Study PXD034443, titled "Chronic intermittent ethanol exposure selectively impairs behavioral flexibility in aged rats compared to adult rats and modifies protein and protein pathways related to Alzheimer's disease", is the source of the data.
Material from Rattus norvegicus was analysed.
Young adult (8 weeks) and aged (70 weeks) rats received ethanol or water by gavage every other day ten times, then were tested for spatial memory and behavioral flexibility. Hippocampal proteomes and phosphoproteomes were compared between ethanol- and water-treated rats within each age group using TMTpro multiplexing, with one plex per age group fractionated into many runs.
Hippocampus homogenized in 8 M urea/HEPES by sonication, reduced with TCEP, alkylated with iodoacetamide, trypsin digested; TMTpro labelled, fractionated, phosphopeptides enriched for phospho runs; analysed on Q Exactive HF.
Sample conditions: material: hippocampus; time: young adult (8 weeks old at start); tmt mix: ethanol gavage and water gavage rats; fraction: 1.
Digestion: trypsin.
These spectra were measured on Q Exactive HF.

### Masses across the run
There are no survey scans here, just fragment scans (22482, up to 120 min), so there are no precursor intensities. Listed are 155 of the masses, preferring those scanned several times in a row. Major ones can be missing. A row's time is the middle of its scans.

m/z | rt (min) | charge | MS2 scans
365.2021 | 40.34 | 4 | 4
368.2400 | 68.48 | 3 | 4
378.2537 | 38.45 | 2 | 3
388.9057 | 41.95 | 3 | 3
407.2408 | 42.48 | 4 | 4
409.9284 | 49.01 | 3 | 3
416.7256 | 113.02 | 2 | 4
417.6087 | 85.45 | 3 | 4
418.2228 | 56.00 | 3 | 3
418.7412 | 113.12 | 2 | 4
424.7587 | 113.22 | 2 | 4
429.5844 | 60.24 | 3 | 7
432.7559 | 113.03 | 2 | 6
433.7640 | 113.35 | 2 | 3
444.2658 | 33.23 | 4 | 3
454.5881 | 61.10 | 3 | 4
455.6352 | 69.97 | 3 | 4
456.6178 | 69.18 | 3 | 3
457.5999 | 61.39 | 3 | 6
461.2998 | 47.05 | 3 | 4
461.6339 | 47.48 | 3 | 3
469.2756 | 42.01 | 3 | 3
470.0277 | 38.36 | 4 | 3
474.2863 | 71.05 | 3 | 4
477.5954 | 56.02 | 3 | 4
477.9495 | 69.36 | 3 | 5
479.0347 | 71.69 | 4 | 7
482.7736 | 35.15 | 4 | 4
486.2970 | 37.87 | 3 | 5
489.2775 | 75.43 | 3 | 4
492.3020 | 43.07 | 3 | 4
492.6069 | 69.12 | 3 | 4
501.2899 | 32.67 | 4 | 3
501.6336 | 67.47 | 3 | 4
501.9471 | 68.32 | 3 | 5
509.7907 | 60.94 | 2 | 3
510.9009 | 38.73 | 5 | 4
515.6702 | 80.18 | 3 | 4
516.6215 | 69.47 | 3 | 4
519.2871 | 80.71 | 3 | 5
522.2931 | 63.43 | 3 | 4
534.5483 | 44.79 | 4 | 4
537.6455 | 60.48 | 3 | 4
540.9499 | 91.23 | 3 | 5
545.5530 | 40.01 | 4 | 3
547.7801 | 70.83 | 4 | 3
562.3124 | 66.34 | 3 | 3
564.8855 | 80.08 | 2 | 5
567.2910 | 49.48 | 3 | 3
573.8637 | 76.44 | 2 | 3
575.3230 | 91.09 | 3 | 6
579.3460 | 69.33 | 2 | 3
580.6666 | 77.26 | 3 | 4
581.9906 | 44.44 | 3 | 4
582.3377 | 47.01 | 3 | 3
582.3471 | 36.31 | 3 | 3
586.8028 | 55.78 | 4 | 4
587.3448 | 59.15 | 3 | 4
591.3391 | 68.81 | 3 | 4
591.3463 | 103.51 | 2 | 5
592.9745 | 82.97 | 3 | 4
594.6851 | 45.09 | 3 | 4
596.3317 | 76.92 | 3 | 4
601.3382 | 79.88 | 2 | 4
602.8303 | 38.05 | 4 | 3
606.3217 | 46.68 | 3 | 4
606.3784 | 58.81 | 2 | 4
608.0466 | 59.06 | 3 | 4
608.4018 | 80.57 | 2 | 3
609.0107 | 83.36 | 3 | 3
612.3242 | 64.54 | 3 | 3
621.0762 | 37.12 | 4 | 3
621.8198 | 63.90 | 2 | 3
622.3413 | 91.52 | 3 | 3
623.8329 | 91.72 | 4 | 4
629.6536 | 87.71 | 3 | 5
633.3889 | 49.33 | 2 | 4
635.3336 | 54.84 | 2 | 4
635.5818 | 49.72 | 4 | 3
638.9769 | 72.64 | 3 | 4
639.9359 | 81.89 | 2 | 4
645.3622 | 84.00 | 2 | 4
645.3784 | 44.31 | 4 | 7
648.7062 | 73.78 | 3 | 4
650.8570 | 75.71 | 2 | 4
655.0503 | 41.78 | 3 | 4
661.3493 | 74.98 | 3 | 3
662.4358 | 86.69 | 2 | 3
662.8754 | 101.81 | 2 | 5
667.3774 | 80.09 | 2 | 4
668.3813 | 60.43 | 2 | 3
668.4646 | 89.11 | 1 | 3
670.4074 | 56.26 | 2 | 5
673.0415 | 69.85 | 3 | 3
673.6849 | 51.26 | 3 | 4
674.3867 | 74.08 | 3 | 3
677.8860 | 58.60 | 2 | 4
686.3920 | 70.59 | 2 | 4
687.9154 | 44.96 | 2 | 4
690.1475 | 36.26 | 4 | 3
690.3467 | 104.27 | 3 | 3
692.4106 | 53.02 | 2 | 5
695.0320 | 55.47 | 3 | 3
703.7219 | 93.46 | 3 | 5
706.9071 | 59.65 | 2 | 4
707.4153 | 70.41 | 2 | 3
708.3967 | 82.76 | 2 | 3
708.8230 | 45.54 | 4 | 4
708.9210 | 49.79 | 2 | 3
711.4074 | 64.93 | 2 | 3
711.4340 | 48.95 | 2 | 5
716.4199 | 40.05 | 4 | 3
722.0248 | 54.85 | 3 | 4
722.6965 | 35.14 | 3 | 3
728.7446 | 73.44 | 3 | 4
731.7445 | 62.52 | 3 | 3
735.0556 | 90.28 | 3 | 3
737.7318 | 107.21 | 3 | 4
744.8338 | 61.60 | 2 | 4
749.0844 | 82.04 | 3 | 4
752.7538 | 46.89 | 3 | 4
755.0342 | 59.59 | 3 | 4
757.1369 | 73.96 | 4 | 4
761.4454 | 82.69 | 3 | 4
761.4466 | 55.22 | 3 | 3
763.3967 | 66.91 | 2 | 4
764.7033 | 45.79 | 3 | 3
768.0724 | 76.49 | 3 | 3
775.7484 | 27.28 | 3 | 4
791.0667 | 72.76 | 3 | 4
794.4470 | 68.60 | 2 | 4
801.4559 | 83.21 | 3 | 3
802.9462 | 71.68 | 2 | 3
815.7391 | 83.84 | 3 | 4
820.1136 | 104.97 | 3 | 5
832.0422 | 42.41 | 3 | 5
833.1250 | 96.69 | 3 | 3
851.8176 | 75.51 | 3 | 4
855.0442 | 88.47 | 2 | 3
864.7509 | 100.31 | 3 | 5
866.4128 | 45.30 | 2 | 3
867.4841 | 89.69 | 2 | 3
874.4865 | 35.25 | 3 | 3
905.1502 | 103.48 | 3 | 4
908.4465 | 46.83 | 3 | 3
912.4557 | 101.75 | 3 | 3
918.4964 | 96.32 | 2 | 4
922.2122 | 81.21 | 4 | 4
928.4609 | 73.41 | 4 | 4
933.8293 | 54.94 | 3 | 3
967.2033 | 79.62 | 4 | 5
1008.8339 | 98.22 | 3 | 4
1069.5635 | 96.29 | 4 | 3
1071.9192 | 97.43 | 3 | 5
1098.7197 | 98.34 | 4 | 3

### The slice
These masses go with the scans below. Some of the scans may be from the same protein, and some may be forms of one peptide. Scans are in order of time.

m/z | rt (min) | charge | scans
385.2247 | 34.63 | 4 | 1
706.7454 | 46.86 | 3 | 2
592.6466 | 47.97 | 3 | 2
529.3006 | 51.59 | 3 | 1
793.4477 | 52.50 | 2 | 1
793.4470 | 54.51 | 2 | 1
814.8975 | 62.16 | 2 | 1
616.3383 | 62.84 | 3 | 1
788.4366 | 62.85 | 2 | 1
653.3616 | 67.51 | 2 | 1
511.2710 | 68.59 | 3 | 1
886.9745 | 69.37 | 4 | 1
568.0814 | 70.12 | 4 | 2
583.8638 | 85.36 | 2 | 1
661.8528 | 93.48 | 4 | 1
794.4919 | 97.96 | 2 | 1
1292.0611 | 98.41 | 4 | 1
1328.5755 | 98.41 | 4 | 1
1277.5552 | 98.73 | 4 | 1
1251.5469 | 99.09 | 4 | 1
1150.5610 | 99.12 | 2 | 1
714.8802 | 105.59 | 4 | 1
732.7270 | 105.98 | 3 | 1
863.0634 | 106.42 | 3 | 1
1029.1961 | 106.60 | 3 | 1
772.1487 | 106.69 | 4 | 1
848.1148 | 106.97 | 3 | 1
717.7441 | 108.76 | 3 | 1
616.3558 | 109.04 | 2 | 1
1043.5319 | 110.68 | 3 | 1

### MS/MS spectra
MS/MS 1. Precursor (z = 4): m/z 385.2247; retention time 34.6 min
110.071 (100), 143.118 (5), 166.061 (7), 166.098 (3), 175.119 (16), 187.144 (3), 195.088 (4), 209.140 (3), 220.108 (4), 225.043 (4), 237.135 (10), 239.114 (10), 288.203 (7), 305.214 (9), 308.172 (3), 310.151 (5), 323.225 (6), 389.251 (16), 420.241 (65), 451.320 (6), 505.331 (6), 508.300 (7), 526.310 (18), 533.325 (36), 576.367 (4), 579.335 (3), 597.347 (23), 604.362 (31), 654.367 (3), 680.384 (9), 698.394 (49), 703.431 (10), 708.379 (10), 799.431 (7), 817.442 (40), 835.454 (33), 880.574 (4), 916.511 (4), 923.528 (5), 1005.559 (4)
Likeliest peptide: (tmtpro)-DLAVHTAHTLR
P(correct): 0.99
Not ruled out: none
Protein: Alanyl-tRNA editing protein Aarsd1 (Aarsd1, Q5XI97)
Labelled peaks:
  110.071 H immonium
  175.119 y1
  209.140 int(VH-CO)
  237.135 int(VH)
  239.114 int(HT)
  288.203 y2
  305.214 whole tag
  308.172 int(AVH)
  310.151 int(HTA)
  389.251 y3
  420.241 b1
  505.331 a2
  508.300 y4-H2O
  526.310 y4
  533.325 b2
  576.367 a3
  579.335 y5-H2O
  597.347 y5
  604.362 b3
  680.384 y6-H2O
  698.394 y6
  703.431 b4
  817.442 y7-H2O
  835.454 y7
  916.511 y8-H2O
  923.528 b6-H2O
  1005.559 y9

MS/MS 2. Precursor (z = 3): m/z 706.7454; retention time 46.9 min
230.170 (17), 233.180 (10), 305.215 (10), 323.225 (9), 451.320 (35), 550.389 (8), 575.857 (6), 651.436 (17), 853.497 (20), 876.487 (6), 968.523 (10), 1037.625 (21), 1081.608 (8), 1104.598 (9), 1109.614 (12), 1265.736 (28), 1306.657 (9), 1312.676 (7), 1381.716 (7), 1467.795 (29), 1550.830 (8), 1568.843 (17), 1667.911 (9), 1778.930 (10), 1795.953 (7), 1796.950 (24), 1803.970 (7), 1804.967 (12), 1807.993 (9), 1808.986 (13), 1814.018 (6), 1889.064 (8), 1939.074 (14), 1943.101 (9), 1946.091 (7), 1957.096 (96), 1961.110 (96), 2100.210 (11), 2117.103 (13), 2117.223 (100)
Likeliest peptide: (tmtpro)-K(tmtpro)NGEIDSDTVK(tmtpro)
P(correct): 0.99
Not ruled out: none
Protein: ATP-dependent 6-phosphofructokinase, platelet type (Pfkp, P47860)
Labelled peaks:
  305.215 whole tag
  451.320 y1
  550.389 y2
  575.857 b5 2+
  651.436 y3
  853.497 y5
  968.523 y6
  1037.625 b4
  1081.608 y7
  1265.736 b6
  1381.716 y10
  1467.795 b8
  1550.830 b9-H2O
  1568.843 b9
  1667.911 b10

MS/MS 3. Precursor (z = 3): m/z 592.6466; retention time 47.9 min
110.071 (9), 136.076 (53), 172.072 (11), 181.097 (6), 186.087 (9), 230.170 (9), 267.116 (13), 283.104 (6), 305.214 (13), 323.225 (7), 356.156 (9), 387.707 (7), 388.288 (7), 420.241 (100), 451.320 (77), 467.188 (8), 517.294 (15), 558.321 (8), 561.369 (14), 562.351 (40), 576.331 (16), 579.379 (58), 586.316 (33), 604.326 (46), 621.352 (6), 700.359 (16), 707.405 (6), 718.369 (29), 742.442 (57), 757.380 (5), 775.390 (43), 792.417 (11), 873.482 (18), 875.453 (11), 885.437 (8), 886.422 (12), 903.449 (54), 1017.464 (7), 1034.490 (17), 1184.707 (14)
Likeliest peptide: (tmtpro)-DPSNGQMYQK(tmtpro)
P(correct): 0.99
Not ruled out: none
Protein: Ubiquitin conjugation factor E4 A (Ube4a, Q6P7A2)
Labelled peaks:
  136.076 Y immonium
  172.072 int(NG)
  186.087 int(GQ)
  305.214 whole tag
  356.156 int(PSNG)
  420.241 b1
  451.320 y1
  517.294 b2
  561.369 y2-H2O
  562.351 y2-NH3
  576.331 a3
  579.379 y2
  586.316 b3-H2O
  604.326 b3
  700.359 b4-H2O
  718.369 b4
  742.442 y3
  757.380 b5-H2O
  775.390 b5
  873.482 y4
  875.453 a6
  885.437 b6-H2O
  886.422 b6-NH3
  903.449 b6
  1017.464 b7-NH3
  1034.490 b7

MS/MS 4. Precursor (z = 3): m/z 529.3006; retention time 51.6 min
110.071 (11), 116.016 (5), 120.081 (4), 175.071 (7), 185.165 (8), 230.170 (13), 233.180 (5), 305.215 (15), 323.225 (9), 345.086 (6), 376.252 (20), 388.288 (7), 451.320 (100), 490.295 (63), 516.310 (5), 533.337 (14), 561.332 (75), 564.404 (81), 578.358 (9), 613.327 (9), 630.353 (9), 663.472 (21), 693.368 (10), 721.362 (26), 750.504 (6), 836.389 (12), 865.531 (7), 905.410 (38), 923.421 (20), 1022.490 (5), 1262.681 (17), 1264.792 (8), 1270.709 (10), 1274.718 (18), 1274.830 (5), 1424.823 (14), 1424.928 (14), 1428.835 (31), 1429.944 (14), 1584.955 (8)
Likeliest peptide: (tmtpro)-ANAC(cam)N(deam)SVIK(tmtpro)
P(correct): 0.99
Not ruled out: none
Protein: Sarcoplasmic/endoplasmic reticulum calcium ATPase 2 (Atp2a2, P11507)
Labelled peaks:
  305.215 whole tag
  376.252 b1
  451.320 y1
  490.295 b2
  533.337 a3
  561.332 b3
  564.404 y2
  663.472 y3
  693.368 a4
  721.362 b4
  750.504 y4
  836.389 b5
  865.531 y5
  905.410 b6-H2O
  923.421 b6
  1022.490 b7

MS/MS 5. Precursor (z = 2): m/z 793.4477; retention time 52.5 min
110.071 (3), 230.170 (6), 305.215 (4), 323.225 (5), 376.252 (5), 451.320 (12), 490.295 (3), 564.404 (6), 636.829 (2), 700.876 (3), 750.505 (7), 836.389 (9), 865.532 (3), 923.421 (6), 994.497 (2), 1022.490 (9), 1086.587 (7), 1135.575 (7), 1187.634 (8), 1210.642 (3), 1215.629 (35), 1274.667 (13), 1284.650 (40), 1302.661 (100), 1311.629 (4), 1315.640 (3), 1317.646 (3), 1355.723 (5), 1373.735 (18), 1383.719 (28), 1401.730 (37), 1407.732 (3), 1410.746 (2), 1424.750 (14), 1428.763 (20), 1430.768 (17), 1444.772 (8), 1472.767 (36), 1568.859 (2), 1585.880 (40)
Same neutral mass as scan 4, in a different charge state. Shared peaks include scan 4's b2, b5, b6, b7, y1, y2, y4 and y5.
Likeliest peptide: (tmtpro)-ANAC(cam)N(deam)SVIK(tmtpro)
P(correct): 0.90
Not ruled out: none
Protein: Sarcoplasmic/endoplasmic reticulum calcium ATPase 2 (Atp2a2, P11507)
Labelled peaks:
  305.215 whole tag
  376.252 b1
  451.320 y1
  490.295 b2
  564.404 y2
  750.505 y4
  836.389 b5
  865.532 y5
  923.421 b6
  994.497 a7
  1022.490 b7
  1135.575 b8
  1210.642 y8
  1585.880 parent

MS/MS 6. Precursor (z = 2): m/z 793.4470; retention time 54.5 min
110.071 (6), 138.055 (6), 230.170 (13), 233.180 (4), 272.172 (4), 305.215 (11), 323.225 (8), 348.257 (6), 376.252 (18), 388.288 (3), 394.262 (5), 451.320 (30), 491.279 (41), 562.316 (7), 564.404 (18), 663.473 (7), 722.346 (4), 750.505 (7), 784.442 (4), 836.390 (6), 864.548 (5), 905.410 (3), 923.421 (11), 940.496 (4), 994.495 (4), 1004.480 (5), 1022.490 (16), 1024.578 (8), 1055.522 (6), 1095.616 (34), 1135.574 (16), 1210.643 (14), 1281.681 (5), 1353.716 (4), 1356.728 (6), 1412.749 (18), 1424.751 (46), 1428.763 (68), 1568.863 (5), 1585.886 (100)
Same neutral mass as scan 4, at another charge, but 3 min later. A modification may sit on another residue here, which would move the fragments between the two sites. Recurring here: that scan's b1, b5, b6, b7, y1, y2, y3 and y4.
Likeliest peptide: (tmtpro)-AN(deam)AC(cam)NSVIK(tmtpro)
P(correct): 0.99
Not ruled out: none
Protein: Sarcoplasmic/endoplasmic reticulum calcium ATPase 2 (Atp2a2, P11507)
Labelled peaks:
  305.215 whole tag
  348.257 a1
  376.252 b1
  451.320 y1
  491.279 b2
  562.316 b3
  564.404 y2
  663.473 y3
  722.346 b4
  750.505 y4
  784.442 parent-H2O 2+
  836.390 b5
  864.548 y5
  905.410 b6-H2O
  923.421 b6
  994.495 a7
  1004.480 b7-H2O
  1022.490 b7
  1024.578 y6
  1095.616 y7
  1135.574 b8
  1210.643 y8
  1585.886 parent

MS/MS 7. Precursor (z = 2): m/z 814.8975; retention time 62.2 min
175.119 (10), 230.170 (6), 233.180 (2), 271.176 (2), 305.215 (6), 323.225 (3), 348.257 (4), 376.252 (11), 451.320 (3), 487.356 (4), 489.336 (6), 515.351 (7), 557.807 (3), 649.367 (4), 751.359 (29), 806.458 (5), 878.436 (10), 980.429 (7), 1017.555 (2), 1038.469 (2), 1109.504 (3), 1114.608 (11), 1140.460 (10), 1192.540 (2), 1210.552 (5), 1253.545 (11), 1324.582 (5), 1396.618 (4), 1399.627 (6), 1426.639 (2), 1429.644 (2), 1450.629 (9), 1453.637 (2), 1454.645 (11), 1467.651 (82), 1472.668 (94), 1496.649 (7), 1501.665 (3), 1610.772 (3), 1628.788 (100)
Likeliest peptide: (tmtpro)-ALC(cam)GGDC(cam)ATMLR
P(correct): 0.99
Not ruled out: none
Protein: Family with sequence similarity 98, member C (Fam98c, F1LQ27)
Labelled peaks:
  175.119 y1
  271.176 y2-NH3
  305.215 whole tag
  348.257 a1
  376.252 b1
  489.336 b2
  649.367 b3
  751.359 y6
  878.436 b6
  980.429 y9
  1038.469 b7
  1109.504 b8
  1140.460 y10
  1192.540 b9-H2O
  1210.552 b9
  1253.545 y11
  1628.788 parent

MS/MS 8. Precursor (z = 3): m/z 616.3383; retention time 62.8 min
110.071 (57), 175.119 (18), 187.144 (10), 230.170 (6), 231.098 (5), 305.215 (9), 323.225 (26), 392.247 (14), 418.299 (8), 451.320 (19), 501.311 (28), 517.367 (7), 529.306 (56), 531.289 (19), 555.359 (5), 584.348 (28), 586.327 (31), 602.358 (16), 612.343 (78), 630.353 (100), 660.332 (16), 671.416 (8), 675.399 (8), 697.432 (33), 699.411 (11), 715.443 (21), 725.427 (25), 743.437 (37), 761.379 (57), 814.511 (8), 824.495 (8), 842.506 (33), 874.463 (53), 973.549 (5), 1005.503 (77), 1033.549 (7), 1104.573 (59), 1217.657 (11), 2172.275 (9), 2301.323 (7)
Likeliest peptide: (tmtpro)-SHTIVMLTEVQER
P(correct): 0.99
Not ruled out: none
Protein: Receptor-type tyrosine-protein phosphatase epsilon (Ptpre, B2GV87)
Labelled peaks:
  110.071 H immonium
  175.119 y1
  231.098 int(TE)
  305.215 whole tag
  392.247 b1
  501.311 a2
  529.306 b2
  531.289 y4
  602.358 a3
  612.343 b3-H2O
  630.353 b3
  660.332 y5
  715.443 a4
  725.427 b4-H2O
  743.437 b4
  761.379 y6
  814.511 a5
  824.495 b5-H2O
  842.506 b5
  874.463 y7
  973.549 b6
  1005.503 y8
  1104.573 y9
  1217.657 y10

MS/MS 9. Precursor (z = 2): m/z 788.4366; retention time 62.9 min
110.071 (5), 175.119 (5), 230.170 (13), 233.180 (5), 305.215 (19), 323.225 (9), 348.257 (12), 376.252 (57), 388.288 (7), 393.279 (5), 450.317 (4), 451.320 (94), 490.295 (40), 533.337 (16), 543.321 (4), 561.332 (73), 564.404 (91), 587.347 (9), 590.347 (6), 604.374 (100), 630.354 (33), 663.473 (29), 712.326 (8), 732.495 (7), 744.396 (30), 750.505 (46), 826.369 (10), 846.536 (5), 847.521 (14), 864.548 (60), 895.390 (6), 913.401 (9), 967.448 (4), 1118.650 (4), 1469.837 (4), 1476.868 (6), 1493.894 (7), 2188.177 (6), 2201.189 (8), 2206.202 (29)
Compared with scan 6, this peptide measures about 10.02 Da lighter. The peaks in common include that scan's b1, y1, y2, y3, y4 and y5. Moved by the same mass: that scan's b4 to 712.326, b5 to 826.369, b6 to 913.401.
Likeliest peptide: (tmtpro)-ANAC(triox)NSVIK(tmtpro)
P(correct): 0.90
Not ruled out: none
Protein: Sarcoplasmic/endoplasmic reticulum calcium ATPase 2 (Atp2a2, P11507)
Labelled peaks:
  305.215 whole tag
  348.257 a1
  376.252 b1
  451.320 y1
  490.295 b2
  533.337 a3
  543.321 b3-H2O
  561.332 b3
  564.404 y2
  663.473 y3
  712.326 b4
  732.495 y4-H2O
  750.505 y4
  826.369 b5
  846.536 y5-H2O
  847.521 y5-NH3
  864.548 y5
  895.390 b6-H2O
  913.401 b6

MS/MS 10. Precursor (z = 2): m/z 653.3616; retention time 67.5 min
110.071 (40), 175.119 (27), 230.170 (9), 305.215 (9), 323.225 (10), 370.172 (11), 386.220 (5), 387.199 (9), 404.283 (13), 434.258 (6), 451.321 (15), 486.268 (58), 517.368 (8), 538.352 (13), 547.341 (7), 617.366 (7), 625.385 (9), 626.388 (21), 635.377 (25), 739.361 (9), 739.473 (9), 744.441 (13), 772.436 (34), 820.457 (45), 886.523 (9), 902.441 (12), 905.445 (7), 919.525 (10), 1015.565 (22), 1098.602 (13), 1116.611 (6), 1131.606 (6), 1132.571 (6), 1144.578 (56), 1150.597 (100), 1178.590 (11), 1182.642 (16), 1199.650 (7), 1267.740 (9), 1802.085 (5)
Likeliest peptide: (tmtpro)-VLMGDVPDR
P(correct): 0.99
Not ruled out: none
Protein: Family with sequence similarity 98, member C (Fam98c, F1LQ27)
Labelled peaks:
  175.119 y1
  305.215 whole tag
  370.172 y3-NH3
  387.199 y3
  404.283 b1
  486.268 y4
  517.368 b2
  820.457 b5
  902.441 y8
  919.525 b6
  1131.606 b8

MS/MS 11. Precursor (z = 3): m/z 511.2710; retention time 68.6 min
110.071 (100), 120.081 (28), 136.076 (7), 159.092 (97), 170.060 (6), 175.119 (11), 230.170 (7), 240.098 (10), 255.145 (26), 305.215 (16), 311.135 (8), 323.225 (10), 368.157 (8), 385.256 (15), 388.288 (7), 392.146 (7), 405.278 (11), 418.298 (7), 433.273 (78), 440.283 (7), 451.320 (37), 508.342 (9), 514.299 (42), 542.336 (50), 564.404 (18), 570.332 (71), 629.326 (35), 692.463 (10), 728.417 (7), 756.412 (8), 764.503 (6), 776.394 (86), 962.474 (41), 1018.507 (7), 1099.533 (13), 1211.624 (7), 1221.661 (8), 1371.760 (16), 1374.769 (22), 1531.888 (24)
Likeliest peptide: (tmtpro)-QHWFDELPR
P(correct): 0.99
Not ruled out: none
Protein: Two pore calcium channel protein 1 (Tpcn1, Q9WTN5)
Labelled peaks:
  110.071 H immonium
  120.081 F immonium
  159.092 W immonium
  175.119 y1
  255.145 y2-NH3
  305.215 whole tag
  385.256 y3
  392.146 int(FDE)
  405.278 a1
  433.273 b1
  514.299 y4
  542.336 a2
  570.332 b2
  629.326 y5
  728.417 a3
  756.412 b3
  776.394 y6
  962.474 y7
  1018.507 b5
  1099.533 y8

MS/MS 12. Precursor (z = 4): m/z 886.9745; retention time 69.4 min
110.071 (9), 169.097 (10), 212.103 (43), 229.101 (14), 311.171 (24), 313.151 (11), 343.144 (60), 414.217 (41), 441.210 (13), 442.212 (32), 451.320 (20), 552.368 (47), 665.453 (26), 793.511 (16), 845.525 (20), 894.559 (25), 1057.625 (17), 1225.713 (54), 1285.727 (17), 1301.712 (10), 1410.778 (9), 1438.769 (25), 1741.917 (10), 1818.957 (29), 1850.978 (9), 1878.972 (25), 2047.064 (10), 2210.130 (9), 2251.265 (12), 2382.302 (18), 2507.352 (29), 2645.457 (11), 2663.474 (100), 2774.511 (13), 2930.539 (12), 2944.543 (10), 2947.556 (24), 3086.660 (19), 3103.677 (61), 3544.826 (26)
Likeliest peptide: MPNVPNTQPAIMK(tmtpro)PTEEHPAYTQITK(tmtpro)
P(correct): 0.99
Not ruled out: none
Protein: Secretory carrier-associated membrane protein 1 (Scamp1, P56603)
Labelled peaks:
  110.071 H immonium
  169.097 int(PA)
  212.103 int(PN)
  229.101 b2
  311.171 int(PNV)
  313.151 int(PNT)
  343.144 b3
  414.217 a4
  441.210 int(PNTQ)
  442.212 b4
  451.320 y1
  552.368 y2
  665.453 y3
  793.511 y4
  845.525 int(PAIMK(tmtpro))
  894.559 y5
  1057.625 y6
  1225.713 y8
  1818.957 y13
  2251.265 y14
  2382.302 y15
  2645.457 y18-H2O
  2663.474 y18
  2774.511 y19-NH3
  3086.660 y22-NH3
  3103.677 y22

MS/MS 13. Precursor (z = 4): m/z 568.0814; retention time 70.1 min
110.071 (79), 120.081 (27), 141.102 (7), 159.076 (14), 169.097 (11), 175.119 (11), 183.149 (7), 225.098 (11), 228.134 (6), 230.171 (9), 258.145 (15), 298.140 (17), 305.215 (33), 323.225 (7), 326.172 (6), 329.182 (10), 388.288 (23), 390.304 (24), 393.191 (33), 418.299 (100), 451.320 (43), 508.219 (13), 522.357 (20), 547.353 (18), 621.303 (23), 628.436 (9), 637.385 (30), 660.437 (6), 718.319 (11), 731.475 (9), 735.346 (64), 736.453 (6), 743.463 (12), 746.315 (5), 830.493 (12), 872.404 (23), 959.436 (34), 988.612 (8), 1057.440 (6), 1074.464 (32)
Likeliest peptide: TGVAINK(tmtpro)PAEFTVDAK(tmtpro)
P(correct): 0.99
Not ruled out: none
Protein: Filamin A (Flna, A0A8I5ZV49)
Labelled peaks:
  120.081 F immonium
  159.076 b2
  228.134 int(GVA)
  258.145 b3
  298.140 int(PAE)
  305.215 whole tag
  329.182 b4
  451.320 y1
  522.357 y2
  637.385 y3
  660.437 int(INK(tmtpro))
  731.475 int(AINK(tmtpro))
  736.453 y4
  988.612 b7

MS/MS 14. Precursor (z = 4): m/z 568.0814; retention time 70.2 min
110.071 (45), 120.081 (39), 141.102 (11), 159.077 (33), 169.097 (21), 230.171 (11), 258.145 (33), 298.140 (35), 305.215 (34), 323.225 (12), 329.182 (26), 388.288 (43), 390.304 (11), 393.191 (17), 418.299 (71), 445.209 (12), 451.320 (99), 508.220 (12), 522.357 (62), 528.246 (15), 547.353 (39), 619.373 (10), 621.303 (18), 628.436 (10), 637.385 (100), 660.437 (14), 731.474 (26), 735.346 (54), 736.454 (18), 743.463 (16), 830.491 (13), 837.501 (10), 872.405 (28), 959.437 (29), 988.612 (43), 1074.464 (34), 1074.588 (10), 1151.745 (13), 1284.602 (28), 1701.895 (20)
Same precursor as scan 13 and at about the same time. Shared peaks include that scan's b2, b3, b4, b7, y1, y2, y3 and y4.
Likeliest peptide: TGVAINK(tmtpro)PAEFTVDAK(tmtpro)
P(correct): 0.99
Not ruled out: none
Protein: Filamin A (Flna, A0A8I5ZV49)
Labelled peaks:
  120.081 F immonium
  141.102 int(PA-CO)
  159.077 b2
  169.097 int(PA)
  258.145 b3
  298.140 int(PAE)
  305.215 whole tag
  329.182 b4
  445.209 int(PAEF)
  451.320 y1
  522.357 y2
  547.353 int(NK(tmtpro))
  619.373 y3-H2O
  637.385 y3
  660.437 int(INK(tmtpro))
  731.474 int(AINK(tmtpro))
  736.454 y4
  837.501 y5
  988.612 b7

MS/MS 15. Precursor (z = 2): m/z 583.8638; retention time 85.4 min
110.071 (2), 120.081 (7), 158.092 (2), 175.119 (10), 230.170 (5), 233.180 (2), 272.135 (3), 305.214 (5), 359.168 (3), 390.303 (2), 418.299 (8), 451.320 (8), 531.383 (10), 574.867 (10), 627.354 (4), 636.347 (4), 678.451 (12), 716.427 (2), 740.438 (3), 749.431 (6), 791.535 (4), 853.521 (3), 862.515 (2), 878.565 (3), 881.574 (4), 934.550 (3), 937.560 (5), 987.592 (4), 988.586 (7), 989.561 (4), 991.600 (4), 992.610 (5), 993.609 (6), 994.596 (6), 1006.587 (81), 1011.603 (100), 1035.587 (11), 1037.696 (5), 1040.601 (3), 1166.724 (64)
Likeliest peptide: (tmtpro)-LIFLSNR
P(correct): 0.99
Not ruled out: none
Protein: eEF1A lysine and N-terminal methyltransferase (Mettl13, A0A8I5ZV13)
Labelled peaks:
  120.081 F immonium
  158.092 y1-NH3
  175.119 y1
  272.135 y2-NH3
  305.214 whole tag
  359.168 y3-NH3
  390.303 a1
  418.299 b1
  531.383 b2
  636.347 y5
  678.451 b3
  749.431 y6
  791.535 b4
  878.565 b5
  992.610 b6
  1166.724 parent

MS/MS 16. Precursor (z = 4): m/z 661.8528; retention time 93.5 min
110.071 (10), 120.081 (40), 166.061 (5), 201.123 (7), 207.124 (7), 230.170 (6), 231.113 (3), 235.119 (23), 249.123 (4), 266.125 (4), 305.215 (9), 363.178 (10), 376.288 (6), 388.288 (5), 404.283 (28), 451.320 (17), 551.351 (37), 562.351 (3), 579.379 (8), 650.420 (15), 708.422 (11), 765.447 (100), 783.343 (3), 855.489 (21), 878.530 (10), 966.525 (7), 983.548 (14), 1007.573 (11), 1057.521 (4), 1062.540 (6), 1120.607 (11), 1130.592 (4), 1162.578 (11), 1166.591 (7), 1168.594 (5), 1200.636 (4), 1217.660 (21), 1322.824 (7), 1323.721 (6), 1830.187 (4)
Likeliest peptide: (tmtpro)-VFVDIEFTGDPHQFEQK(tmtpro)
P(correct): 0.99
Not ruled out: none
Protein: Ubiquitin conjugation factor E4 A (Ube4a, Q6P7A2)
Labelled peaks:
  110.071 H immonium
  120.081 F immonium
  207.124 int(PH-CO)
  231.113 int(FT-H2O)
  235.119 int(PH)
  249.123 int(FT)
  266.125 int(HQ)
  305.215 whole tag
  363.178 int(PHQ)
  376.288 a1
  404.283 b1
  451.320 y1
  551.351 b2
  562.351 y2-NH3
  579.379 y2
  650.420 b3
  708.422 y3
  765.447 b4
  855.489 y4
  878.530 b5
  966.525 y5-NH3
  983.548 y5
  1007.573 b6
  1120.607 y6
  1200.636 y7-NH3
  1217.660 y7

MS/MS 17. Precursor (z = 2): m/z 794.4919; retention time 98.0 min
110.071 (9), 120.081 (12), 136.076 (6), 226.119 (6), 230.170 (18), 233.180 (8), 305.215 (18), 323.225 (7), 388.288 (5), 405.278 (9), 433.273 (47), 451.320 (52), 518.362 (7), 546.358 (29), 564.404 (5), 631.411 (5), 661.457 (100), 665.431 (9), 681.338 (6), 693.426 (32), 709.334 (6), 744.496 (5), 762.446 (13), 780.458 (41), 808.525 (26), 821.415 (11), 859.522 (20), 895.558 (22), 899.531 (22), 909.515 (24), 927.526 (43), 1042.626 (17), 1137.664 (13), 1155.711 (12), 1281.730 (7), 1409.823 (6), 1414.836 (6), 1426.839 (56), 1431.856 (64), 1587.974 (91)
Likeliest peptide: (tmtpro)-QLFSFPIK(tmtpro)
P(correct): 0.99
Not ruled out: none
Protein: CCR4-NOT transcription complex, subunit 1 (Cnot1, G3V7M0)
Labelled peaks:
  120.081 F immonium
  305.215 whole tag
  405.278 a1
  433.273 b1
  451.320 y1
  518.362 a2
  546.358 b2
  564.404 y2
  661.457 y3
  665.431 a3
  693.426 b3
  762.446 b4-H2O
  780.458 b4
  808.525 y4
  895.558 y5
  899.531 a5
  909.515 b5-H2O
  927.526 b5
  1042.626 y6
  1137.664 b7
  1155.711 y7
  1587.974 parent

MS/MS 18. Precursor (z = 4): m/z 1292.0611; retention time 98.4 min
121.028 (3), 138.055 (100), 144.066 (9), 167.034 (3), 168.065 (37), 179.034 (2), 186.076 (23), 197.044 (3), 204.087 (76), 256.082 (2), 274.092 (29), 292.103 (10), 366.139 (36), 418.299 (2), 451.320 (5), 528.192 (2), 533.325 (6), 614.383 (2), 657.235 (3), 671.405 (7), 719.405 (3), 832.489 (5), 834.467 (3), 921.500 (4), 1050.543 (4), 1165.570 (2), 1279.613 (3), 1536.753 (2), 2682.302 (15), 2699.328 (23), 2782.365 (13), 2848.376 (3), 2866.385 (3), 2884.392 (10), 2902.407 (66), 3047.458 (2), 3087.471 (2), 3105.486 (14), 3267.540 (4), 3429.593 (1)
Likeliest peptide: (tmtpro)-LDWLGNC(cam)SGLNDESYGYK(tmtpro) plus an N-glycan near 2466 Da; its composition is open
P(correct): 0.90
Not ruled out: none
Protein: Sodium/potassium-transporting ATPase subunit beta-1 (Atp1b1, P07340)
Labelled peaks:
  138.055 ox HexNAc fragment
  144.066 ox HexNAc fragment
  168.065 ox HexNAc-2H2O
  186.076 ox HexNAc-H2O
  204.087 ox HexNAc
  274.092 ox NeuAc-H2O
  292.103 ox NeuAc
  366.139 ox HexHexNAc
  418.299 b1
  451.320 y1
  528.192 ox Hex2HexNAc
  533.325 b2
  614.383 y2
  657.235 ox HexHexNAcNeuAc
  671.405 y3
  719.405 b3
  832.489 b4
  834.467 y4
  921.500 y5
  1050.543 y6
  1165.570 y7
  1279.613 y8
  1536.753 y11
  2699.328 Y0
  2902.407 Y1
  3105.486 Y2
  3267.540 Y3
  3429.593 Y4

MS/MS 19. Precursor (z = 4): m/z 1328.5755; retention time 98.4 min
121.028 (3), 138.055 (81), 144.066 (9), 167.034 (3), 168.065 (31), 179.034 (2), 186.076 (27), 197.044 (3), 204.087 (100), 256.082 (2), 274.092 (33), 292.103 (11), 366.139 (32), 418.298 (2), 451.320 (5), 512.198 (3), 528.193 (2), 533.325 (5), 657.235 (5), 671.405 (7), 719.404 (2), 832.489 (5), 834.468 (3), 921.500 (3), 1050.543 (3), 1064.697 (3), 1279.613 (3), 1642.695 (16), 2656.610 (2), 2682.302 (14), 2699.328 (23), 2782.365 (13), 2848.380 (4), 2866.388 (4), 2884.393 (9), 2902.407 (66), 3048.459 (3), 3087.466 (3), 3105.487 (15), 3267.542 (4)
Likeliest peptide: (tmtpro)-LDWLGNC(cam)SGLNDESYGYK(tmtpro) carrying about 2612 Da of N-glycan of unsettled composition
P(correct): 0.90
Not ruled out: none
Protein: Sodium/potassium-transporting ATPase subunit beta-1 (Atp1b1, P07340)
Labelled peaks:
  138.055 ox HexNAc fragment
  144.066 ox HexNAc fragment
  168.065 ox HexNAc-2H2O
  186.076 ox HexNAc-H2O
  204.087 ox HexNAc
  274.092 ox NeuAc-H2O
  292.103 ox NeuAc
  366.139 ox HexHexNAc
  418.298 b1
  451.320 y1
  512.198 ox HexHexNAcFuc
  528.193 ox Hex2HexNAc
  533.325 b2
  657.235 ox HexHexNAcNeuAc
  671.405 y3
  719.404 b3
  832.489 b4
  834.468 y4
  921.500 y5
  1050.543 y6
  1279.613 y8
  2699.328 Y0
  2902.407 Y1
  3048.459 Y1+Fuc
  3105.487 Y2
  3267.542 Y3

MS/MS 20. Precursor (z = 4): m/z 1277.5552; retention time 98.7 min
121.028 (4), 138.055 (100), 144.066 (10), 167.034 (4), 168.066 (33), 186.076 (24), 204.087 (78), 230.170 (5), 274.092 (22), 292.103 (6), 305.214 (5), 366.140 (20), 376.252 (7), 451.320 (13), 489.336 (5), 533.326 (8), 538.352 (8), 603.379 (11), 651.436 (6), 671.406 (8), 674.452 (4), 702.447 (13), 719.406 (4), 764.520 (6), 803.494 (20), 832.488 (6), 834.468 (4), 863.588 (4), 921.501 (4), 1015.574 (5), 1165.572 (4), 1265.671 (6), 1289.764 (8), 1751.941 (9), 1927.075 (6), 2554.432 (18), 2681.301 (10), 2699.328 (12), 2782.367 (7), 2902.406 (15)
Likeliest peptide: (tmtpro)-LDWLGNC(cam)SGLNDESYGYK(tmtpro) plus an N-glycan near 2408 Da; its composition is open
P(correct): 0.90
Not ruled out: none
Protein: Sodium/potassium-transporting ATPase subunit beta-1 (Atp1b1, P07340)
Labelled peaks:
  138.055 ox HexNAc fragment
  144.066 ox HexNAc fragment
  168.066 ox HexNAc-2H2O
  186.076 ox HexNAc-H2O
  204.087 ox HexNAc
  274.092 ox NeuAc-H2O
  292.103 ox NeuAc
  305.214 whole tag
  366.140 ox HexHexNAc
  451.320 y1
  533.326 b2
  671.406 y3
  719.406 b3
  832.488 b4
  834.468 y4
  921.501 y5
  1165.572 y7
  2699.328 Y0
  2902.406 Y1

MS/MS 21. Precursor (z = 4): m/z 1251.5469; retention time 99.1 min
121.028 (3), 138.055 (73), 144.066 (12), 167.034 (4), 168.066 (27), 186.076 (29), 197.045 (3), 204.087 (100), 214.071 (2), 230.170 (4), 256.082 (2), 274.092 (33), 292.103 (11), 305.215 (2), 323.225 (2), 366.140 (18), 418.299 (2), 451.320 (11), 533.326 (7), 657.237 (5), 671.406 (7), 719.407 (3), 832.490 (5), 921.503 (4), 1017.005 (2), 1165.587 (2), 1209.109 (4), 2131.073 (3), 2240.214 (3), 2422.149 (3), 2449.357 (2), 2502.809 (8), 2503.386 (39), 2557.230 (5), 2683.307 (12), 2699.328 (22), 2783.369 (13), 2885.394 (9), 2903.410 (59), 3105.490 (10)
Likeliest peptide: (tmtpro)-LDWLGNC(cam)SGLNDESYGYK(tmtpro) with an N-glycan of about 2304 Da, composition not settled
P(correct): 0.90
Not ruled out: none
Protein: Sodium/potassium-transporting ATPase subunit beta-1 (Atp1b1, P07340)
Labelled peaks:
  138.055 ox HexNAc fragment
  144.066 ox HexNAc fragment
  168.066 ox HexNAc-2H2O
  186.076 ox HexNAc-H2O
  204.087 ox HexNAc
  274.092 ox NeuAc-H2O
  292.103 ox NeuAc
  305.215 whole tag
  366.140 ox HexHexNAc
  418.299 b1
  451.320 y1
  533.326 b2
  657.237 ox HexHexNAcNeuAc
  671.406 y3
  719.407 b3
  832.490 b4
  921.503 y5
  2699.328 Y0
  3105.490 Y2

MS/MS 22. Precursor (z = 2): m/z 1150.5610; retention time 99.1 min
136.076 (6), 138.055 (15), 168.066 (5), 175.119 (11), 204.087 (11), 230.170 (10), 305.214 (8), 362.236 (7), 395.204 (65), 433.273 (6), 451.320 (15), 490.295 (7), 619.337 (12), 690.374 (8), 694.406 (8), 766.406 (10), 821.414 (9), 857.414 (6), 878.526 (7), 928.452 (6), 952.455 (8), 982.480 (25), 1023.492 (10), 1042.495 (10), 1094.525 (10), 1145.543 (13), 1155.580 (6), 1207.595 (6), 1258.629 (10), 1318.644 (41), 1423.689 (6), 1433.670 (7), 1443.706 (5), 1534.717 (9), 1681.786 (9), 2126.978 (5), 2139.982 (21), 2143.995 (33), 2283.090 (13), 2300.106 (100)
Likeliest peptide: (tmtpro)-GQEFTDYINASFIDGYR
P(correct): 0.99
Not ruled out: none
Protein: Receptor-type tyrosine-protein phosphatase epsilon (Ptpre, B2GV87)
Labelled peaks:
  136.076 Y immonium
  175.119 y1
  305.214 whole tag
  362.236 b1
  395.204 y3
  490.295 b2
  619.337 b3
  766.406 b4
  857.414 y7
  928.452 y8
  982.480 b6
  1042.495 y9
  1145.543 b7
  1155.580 y10
  1258.629 b8
  1318.644 y11
  1433.670 y12
  1443.706 b10
  1534.717 y13
  1681.786 y14
  2300.106 parent

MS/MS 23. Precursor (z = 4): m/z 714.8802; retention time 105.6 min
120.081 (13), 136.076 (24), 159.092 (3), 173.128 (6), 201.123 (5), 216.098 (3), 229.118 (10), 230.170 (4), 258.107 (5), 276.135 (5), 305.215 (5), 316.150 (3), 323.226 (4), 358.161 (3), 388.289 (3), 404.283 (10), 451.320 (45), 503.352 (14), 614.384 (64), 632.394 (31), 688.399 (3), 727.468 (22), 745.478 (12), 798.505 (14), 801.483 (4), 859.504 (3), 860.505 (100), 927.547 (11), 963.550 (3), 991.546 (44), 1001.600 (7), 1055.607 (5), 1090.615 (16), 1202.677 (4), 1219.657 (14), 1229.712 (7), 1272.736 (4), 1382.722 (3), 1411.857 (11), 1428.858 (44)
Likeliest peptide: (tmtpro)-VVELDMVEYGSQFQEALYK(tmtpro)
P(correct): 0.99
Not ruled out: none
Protein: Glutaredoxin-2, mitochondrial (Glrx2, Q6AXW1)
Labelled peaks:
  120.081 F immonium
  136.076 Y immonium
  201.123 int(VE-CO)
  216.098 int(SQ)
  229.118 int(VE)
  258.107 int(QE)
  276.135 int(QF)
  305.215 whole tag
  358.161 int(ELD)
  404.283 b1
  451.320 y1
  503.352 b2
  614.384 y2
  632.394 b3
  727.468 y3
  745.478 b4
  798.505 y4
  860.505 b5
  927.547 y5
  963.550 a6
  991.546 b6
  1055.607 y6
  1090.615 b7
  1202.677 y7
  1219.657 b8
  1382.722 b9

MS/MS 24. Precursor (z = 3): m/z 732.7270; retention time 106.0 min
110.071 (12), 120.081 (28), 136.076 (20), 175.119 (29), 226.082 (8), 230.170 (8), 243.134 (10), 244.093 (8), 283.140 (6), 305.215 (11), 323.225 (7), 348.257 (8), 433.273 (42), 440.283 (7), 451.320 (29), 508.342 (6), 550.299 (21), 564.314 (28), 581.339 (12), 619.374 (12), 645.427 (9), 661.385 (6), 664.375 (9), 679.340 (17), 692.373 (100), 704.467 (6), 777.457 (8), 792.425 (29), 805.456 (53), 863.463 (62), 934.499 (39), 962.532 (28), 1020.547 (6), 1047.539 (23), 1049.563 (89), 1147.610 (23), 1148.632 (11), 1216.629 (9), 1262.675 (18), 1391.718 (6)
Likeliest peptide: (tmtpro)-QMQLENVSVALEFLDR
P(correct): 0.99
Not ruled out: none
Protein: Filamin A (Flna, A0A8I5ZV49)
Labelled peaks:
  120.081 F immonium
  175.119 y1
  226.082 int(EN-H2O)
  243.134 int(LE)
  244.093 int(EN)
  305.215 whole tag
  433.273 b1
  550.299 y4
  564.314 b2
  664.375 a3
  679.340 y5
  692.373 b3
  777.457 a4
  792.425 y6
  805.456 b4
  863.463 y7
  934.499 b5
  962.532 y8
  1049.563 y9
  1147.610 b7
  1148.632 y10
  1216.629 b8-H2O
  1262.675 y11
  1391.718 y12

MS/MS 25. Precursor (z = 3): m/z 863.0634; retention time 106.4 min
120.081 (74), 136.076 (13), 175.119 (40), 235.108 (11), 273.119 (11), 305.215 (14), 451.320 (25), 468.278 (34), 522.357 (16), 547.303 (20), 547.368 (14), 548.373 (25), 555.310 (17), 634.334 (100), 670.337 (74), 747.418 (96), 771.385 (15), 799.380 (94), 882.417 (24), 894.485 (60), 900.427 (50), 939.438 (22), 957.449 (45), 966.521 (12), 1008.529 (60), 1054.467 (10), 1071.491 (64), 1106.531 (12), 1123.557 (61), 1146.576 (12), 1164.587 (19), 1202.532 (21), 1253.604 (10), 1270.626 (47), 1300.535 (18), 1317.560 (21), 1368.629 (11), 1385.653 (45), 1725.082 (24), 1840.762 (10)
Likeliest peptide: (tmtpro)-YSDETGNMDFDNFISC(cam)LVR
P(correct): 0.99
Not ruled out: none
Protein: Calpain small subunit 1 (Capns1, Q64537)
Labelled peaks:
  120.081 F immonium
  136.076 Y immonium
  175.119 y1
  273.119 int(TGN)
  305.215 whole tag
  468.278 b1
  547.303 y4
  555.310 b2
  634.334 y5
  670.337 b3
  747.418 y6
  771.385 a4
  799.380 b4
  882.417 b5-H2O
  894.485 y7
  900.427 b5
  939.438 b6-H2O
  957.449 b6
  1008.529 y8
  1054.467 b7-NH3
  1071.491 b7
  1106.531 y9-NH3
  1123.557 y9
  1202.532 b8
  1253.604 y10-NH3
  1270.626 y10
  1300.535 b9-NH3
  1317.560 b9
  1368.629 y11-NH3
  1385.653 y11
  1840.762 b13

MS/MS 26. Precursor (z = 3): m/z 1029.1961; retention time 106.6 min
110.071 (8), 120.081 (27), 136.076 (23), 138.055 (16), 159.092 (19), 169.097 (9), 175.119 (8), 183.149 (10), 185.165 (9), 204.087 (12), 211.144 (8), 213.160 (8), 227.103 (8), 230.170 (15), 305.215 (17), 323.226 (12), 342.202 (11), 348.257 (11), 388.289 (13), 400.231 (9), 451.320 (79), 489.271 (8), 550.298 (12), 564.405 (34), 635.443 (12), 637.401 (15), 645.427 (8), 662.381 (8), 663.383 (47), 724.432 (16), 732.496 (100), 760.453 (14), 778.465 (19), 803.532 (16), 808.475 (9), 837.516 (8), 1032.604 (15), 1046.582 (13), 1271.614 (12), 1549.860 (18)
Likeliest peptide: IVEFLQSFDEITAMTGDGVNDAPALK(tmtpro)
P(correct): 0.90
Not ruled out: none
Protein: Sarcoplasmic/endoplasmic reticulum calcium ATPase 2 (Atp2a2, P11507)
Labelled peaks:
  120.081 F immonium
  169.097 int(AP)
  185.165 a2
  213.160 b2
  305.215 whole tag
  342.202 b3
  451.320 y1
  489.271 b4
  564.405 y2
  635.443 y3
  732.496 y4
  803.532 y5
  1032.604 y7

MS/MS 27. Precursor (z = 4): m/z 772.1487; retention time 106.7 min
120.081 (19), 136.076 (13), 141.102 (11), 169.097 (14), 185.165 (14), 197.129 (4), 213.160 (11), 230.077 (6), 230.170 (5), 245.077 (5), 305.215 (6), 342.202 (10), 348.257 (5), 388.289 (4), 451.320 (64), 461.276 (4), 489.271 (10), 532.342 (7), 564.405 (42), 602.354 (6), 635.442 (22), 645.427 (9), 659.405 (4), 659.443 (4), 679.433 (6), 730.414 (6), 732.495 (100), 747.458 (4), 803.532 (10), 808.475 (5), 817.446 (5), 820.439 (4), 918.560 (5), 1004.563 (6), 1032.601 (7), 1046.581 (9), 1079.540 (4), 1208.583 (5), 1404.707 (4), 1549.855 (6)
The same neutral mass as scan 26, in a different charge state and at about the same time. Shared peaks include that scan's b3, b4, y1, y2, y3, y4, y5 and y7.
Likeliest peptide: IVEFLQSFDEITAMTGDGVNDAPALK(tmtpro)
P(correct): 0.99
Not ruled out: none
Protein: Sarcoplasmic/endoplasmic reticulum calcium ATPase 2 (Atp2a2, P11507)
Labelled peaks:
  120.081 F immonium
  141.102 int(AP-CO)
  169.097 int(AP)
  185.165 a2
  213.160 b2
  230.077 int(ND)
  245.077 int(DE)
  305.215 whole tag
  342.202 b3
  451.320 y1
  461.276 a4
  489.271 b4
  564.405 y2
  602.354 b5
  635.442 y3
  730.414 b6
  732.495 y4
  803.532 y5
  817.446 b7
  918.560 y6
  1032.601 y7
  1079.540 b9
  1208.583 b10
  1404.707 b12-H2O

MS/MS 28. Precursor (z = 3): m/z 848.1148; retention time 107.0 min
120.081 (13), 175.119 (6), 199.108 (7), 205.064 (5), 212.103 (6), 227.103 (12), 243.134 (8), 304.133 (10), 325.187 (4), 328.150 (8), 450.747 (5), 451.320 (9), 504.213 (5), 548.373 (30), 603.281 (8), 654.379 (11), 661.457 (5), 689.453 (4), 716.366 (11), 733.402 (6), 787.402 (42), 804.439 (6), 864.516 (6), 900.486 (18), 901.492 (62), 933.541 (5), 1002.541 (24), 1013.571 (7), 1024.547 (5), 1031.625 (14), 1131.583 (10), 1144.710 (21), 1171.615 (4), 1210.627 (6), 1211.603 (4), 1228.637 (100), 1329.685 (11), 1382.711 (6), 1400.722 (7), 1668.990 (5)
Likeliest peptide: M(ox)GVEAVLALLEATPETPAC(cam)VVSLR
P(correct): 0.99
Not ruled out: none
Protein: ATP-dependent 6-phosphofructokinase, platelet type (Pfkp, P47860)
Labelled peaks:
  175.119 y1
  199.108 int(TP)
  205.064 b2
  227.103 int(PE)
  243.134 int(LE)
  304.133 b3
  328.150 int(TPE)
  504.213 b5
  603.281 b6
  716.366 b7
  733.402 y6
  787.402 b8
  804.439 y7
  900.486 b9
  901.492 y8
  1002.541 y9
  1013.571 b10
  1131.583 y10
  1210.627 y11-H2O
  1211.603 y11-NH3
  1228.637 y11
  1329.685 y12
  1382.711 y13-H2O
  1400.722 y13

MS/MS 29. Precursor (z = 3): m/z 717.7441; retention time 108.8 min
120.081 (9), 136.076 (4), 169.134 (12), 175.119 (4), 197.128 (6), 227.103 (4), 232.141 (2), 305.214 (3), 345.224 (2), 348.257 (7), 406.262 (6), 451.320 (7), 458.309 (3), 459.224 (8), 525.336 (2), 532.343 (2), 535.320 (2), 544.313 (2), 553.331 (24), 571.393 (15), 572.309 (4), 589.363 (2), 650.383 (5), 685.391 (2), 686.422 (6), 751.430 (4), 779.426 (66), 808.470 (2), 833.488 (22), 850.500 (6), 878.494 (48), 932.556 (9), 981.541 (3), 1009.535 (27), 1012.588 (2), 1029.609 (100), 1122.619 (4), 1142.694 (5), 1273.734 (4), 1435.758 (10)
Likeliest peptide: (tmtpro)-TFPEVMIPVFDILLGR
P(correct): 0.99
Not ruled out: none
Protein: Ubiquitin conjugation factor E4 A (Ube4a, Q6P7A2)
Labelled peaks:
  120.081 F immonium
  169.134 int(PV-CO)
  175.119 y1
  197.128 int(PV)
  227.103 int(PE)
  232.141 y2
  305.214 whole tag
  345.224 y3
  406.262 b1
  458.309 y4
  459.224 int(PVFD)
  525.336 a2
  535.320 b2-H2O
  553.331 b2
  571.393 y5
  572.309 int(PVFDI)
  650.383 b3
  685.391 int(PVFDIL)
  686.422 y6
  751.430 y13 2+
  779.426 b4
  833.488 y7
  850.500 a5
  878.494 b5
  932.556 y8
  981.541 a6
  1009.535 b6
  1012.588 y9-NH3
  1029.609 y9
  1122.619 b7
  1142.694 y10
  1273.734 y11

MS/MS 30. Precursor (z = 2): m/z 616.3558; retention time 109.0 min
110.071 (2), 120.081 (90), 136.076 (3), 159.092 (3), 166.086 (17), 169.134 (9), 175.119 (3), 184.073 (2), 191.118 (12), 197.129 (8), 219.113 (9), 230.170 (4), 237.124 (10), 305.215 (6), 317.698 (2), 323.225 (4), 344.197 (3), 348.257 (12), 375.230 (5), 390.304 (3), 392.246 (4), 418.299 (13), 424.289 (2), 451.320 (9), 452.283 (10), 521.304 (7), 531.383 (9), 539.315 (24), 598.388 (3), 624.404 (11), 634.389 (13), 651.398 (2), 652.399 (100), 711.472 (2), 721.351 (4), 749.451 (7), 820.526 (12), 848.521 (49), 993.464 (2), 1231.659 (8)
Likeliest peptide: (tmtpro)-FSLPVFAF
P(correct): 0.99
Not ruled out: none
Protein: eEF1A lysine and N-terminal methyltransferase (Mettl13, A0A8I5ZV13)
Labelled peaks:
  120.081 F immonium
  166.086 y1
  169.134 int(PV-CO)
  197.129 int(PV)
  219.113 y2-H2O
  237.124 y2
  305.215 whole tag
  344.197 int(PVF)
  424.289 a1
  452.283 b1
  521.304 b2-H2O
  539.315 b2
  624.404 a3
  634.389 b3-H2O
  652.399 b3
  749.451 b4
  820.526 a5
  848.521 b5

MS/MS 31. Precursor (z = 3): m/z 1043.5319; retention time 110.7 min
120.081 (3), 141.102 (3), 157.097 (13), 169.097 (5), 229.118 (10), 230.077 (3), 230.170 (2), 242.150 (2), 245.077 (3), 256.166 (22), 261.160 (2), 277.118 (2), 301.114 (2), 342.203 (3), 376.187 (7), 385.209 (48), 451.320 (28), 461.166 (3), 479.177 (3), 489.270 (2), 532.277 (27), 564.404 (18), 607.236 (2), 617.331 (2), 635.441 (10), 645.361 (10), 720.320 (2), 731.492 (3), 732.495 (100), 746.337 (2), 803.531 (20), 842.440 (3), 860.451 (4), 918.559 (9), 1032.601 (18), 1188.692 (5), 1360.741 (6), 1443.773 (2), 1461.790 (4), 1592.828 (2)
Against scan 26, the neutral mass is about 43.01 Da heavier. Recurring here: that scan's y1, y2, y3, y4, y5 and y7.
Likeliest peptide: (tmtpro)-FLQS(ph)FDEITAMTGDGVNDAPALK(tmtpro)
P(correct): 0.50
Not ruled out: (tmtpro)-FLQSFDEIT(ph)AMTGDGVNDAPALK(tmtpro) (0.40)
Localization is not certain.
Protein: Sarcoplasmic/endoplasmic reticulum calcium ATPase 2 (Atp2a2, P11507)
Labelled peaks (top candidate):
  120.081 F immonium
  141.102 int(AP-CO)
  157.097 int(GV)
  169.097 int(AP)
  230.077 int(ND)
  242.150 int(LQ)
  245.077 int(DE)
  301.114 int(NDA)
  451.320 y1
  564.404 y2
  635.441 y3
  732.495 y4
  803.531 y5
  918.559 y6
  1032.601 y7
  1188.692 y9
  1360.741 y11
  1443.773 y12-H2O
  1461.790 y12
  1592.828 y13

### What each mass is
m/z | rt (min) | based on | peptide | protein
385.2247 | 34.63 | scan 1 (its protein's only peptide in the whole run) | (tmtpro)-DLAVHTAHTLR | Aarsd1 (rests on one peptide)
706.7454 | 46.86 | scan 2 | (tmtpro)-K(tmtpro)NGEIDSDTVK(tmtpro) | Pfkp
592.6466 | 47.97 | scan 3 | (tmtpro)-DPSNGQMYQK(tmtpro) | Ube4a
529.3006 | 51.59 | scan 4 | (tmtpro)-ANAC(cam)N(deam)SVIK(tmtpro) | Atp2a2
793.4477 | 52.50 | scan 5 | (tmtpro)-ANAC(cam)N(deam)SVIK(tmtpro) | Atp2a2
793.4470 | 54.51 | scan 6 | (tmtpro)-AN(deam)AC(cam)NSVIK(tmtpro) | Atp2a2
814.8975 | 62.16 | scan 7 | (tmtpro)-ALC(cam)GGDC(cam)ATMLR | Fam98c
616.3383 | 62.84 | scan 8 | (tmtpro)-SHTIVMLTEVQER | Ptpre
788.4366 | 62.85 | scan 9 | (tmtpro)-ANAC(triox)NSVIK(tmtpro) | Atp2a2
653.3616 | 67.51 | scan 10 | (tmtpro)-VLMGDVPDR | Fam98c
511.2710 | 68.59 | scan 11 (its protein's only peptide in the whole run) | (tmtpro)-QHWFDELPR | Tpcn1 (rests on one peptide)
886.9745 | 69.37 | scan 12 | MPNVPNTQPAIMK(tmtpro)PTEEHPAYTQITK(tmtpro) | Scamp1
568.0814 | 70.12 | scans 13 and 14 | TGVAINK(tmtpro)PAEFTVDAK(tmtpro) | Flna
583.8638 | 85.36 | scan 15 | (tmtpro)-LIFLSNR | Mettl13
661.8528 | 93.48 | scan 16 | (tmtpro)-VFVDIEFTGDPHQFEQK(tmtpro) | Ube4a
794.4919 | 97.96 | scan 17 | (tmtpro)-QLFSFPIK(tmtpro) | Cnot1
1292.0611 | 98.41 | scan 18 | (tmtpro)-LDWLGNC(cam)SGLNDESYGYK(tmtpro) with an N-glycan of about 2466 Da, composition not settled | Atp1b1
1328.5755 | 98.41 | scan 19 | (tmtpro)-LDWLGNC(cam)SGLNDESYGYK(tmtpro) plus an N-glycan near 2612 Da; its composition is open | Atp1b1
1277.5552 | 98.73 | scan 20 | (tmtpro)-LDWLGNC(cam)SGLNDESYGYK(tmtpro) carrying about 2408 Da of N-glycan of unsettled composition | Atp1b1
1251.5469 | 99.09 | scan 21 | (tmtpro)-LDWLGNC(cam)SGLNDESYGYK(tmtpro) carrying about 2304 Da of N-glycan of unsettled composition | Atp1b1
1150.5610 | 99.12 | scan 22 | (tmtpro)-GQEFTDYINASFIDGYR | Ptpre
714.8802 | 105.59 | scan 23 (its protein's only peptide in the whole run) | (tmtpro)-VVELDMVEYGSQFQEALYK(tmtpro) | Glrx2 (rests on one peptide)
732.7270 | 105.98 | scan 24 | (tmtpro)-QMQLENVSVALEFLDR | Flna
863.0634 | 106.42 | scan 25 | (tmtpro)-YSDETGNMDFDNFISC(cam)LVR | Capns1
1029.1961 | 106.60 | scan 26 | IVEFLQSFDEITAMTGDGVNDAPALK(tmtpro) | Atp2a2
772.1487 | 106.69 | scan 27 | IVEFLQSFDEITAMTGDGVNDAPALK(tmtpro) | Atp2a2
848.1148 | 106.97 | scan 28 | M(ox)GVEAVLALLEATPETPAC(cam)VVSLR | Pfkp
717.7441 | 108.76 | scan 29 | (tmtpro)-TFPEVMIPVFDILLGR | Ube4a
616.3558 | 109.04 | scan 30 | (tmtpro)-FSLPVFAF | Mettl13
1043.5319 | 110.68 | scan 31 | (tmtpro)-FLQS(ph)FDEITAMTGDGVNDAPALK(tmtpro) (site uncertain) | Atp2a2

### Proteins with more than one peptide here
- Scans 2 and 28: 2 peptides of ATP-dependent 6-phosphofructokinase, platelet type (Pfkp, P47860). These scans cover residues 150-160 and 325-348 of its 788 residues.
- Scans 3, 16 and 29: 3 peptides of Ubiquitin conjugation factor E4 A (Ube4a, Q6P7A2). These scans cover residues 264-279, 318-327 and 725-741 of its 1066 residues.
- Scans 4, 5, 6, 9, 26, 27 and 31: 3 peptides of Sarcoplasmic/endoplasmic reticulum calcium ATPase 2 (Atp2a2, P11507). These scans cover residues 468-476 and 686-711 of its 1043 residues.
- Scans 7 and 10: 2 peptides of Family with sequence similarity 98, member C (Fam98c, F1LQ27). These scans cover residues 87-98 and 298-306 of its 344 residues.
- Scans 8 and 22: 2 peptides of Receptor-type tyrosine-protein phosphatase epsilon (Ptpre, B2GV87). These scans cover residues 474-490 and 518-530 of its 699 residues.
- Scans 13, 14 and 24: 2 peptides of Filamin A (Flna, A0A8I5ZV49). These scans cover residues 101-116 and 685-700 of its 2647 residues.
- Scans 15 and 30: 2 peptides of eEF1A lysine and N-terminal methyltransferase (Mettl13, A0A8I5ZV13). These scans cover residues 200-207 and 414-420 of its 705 residues.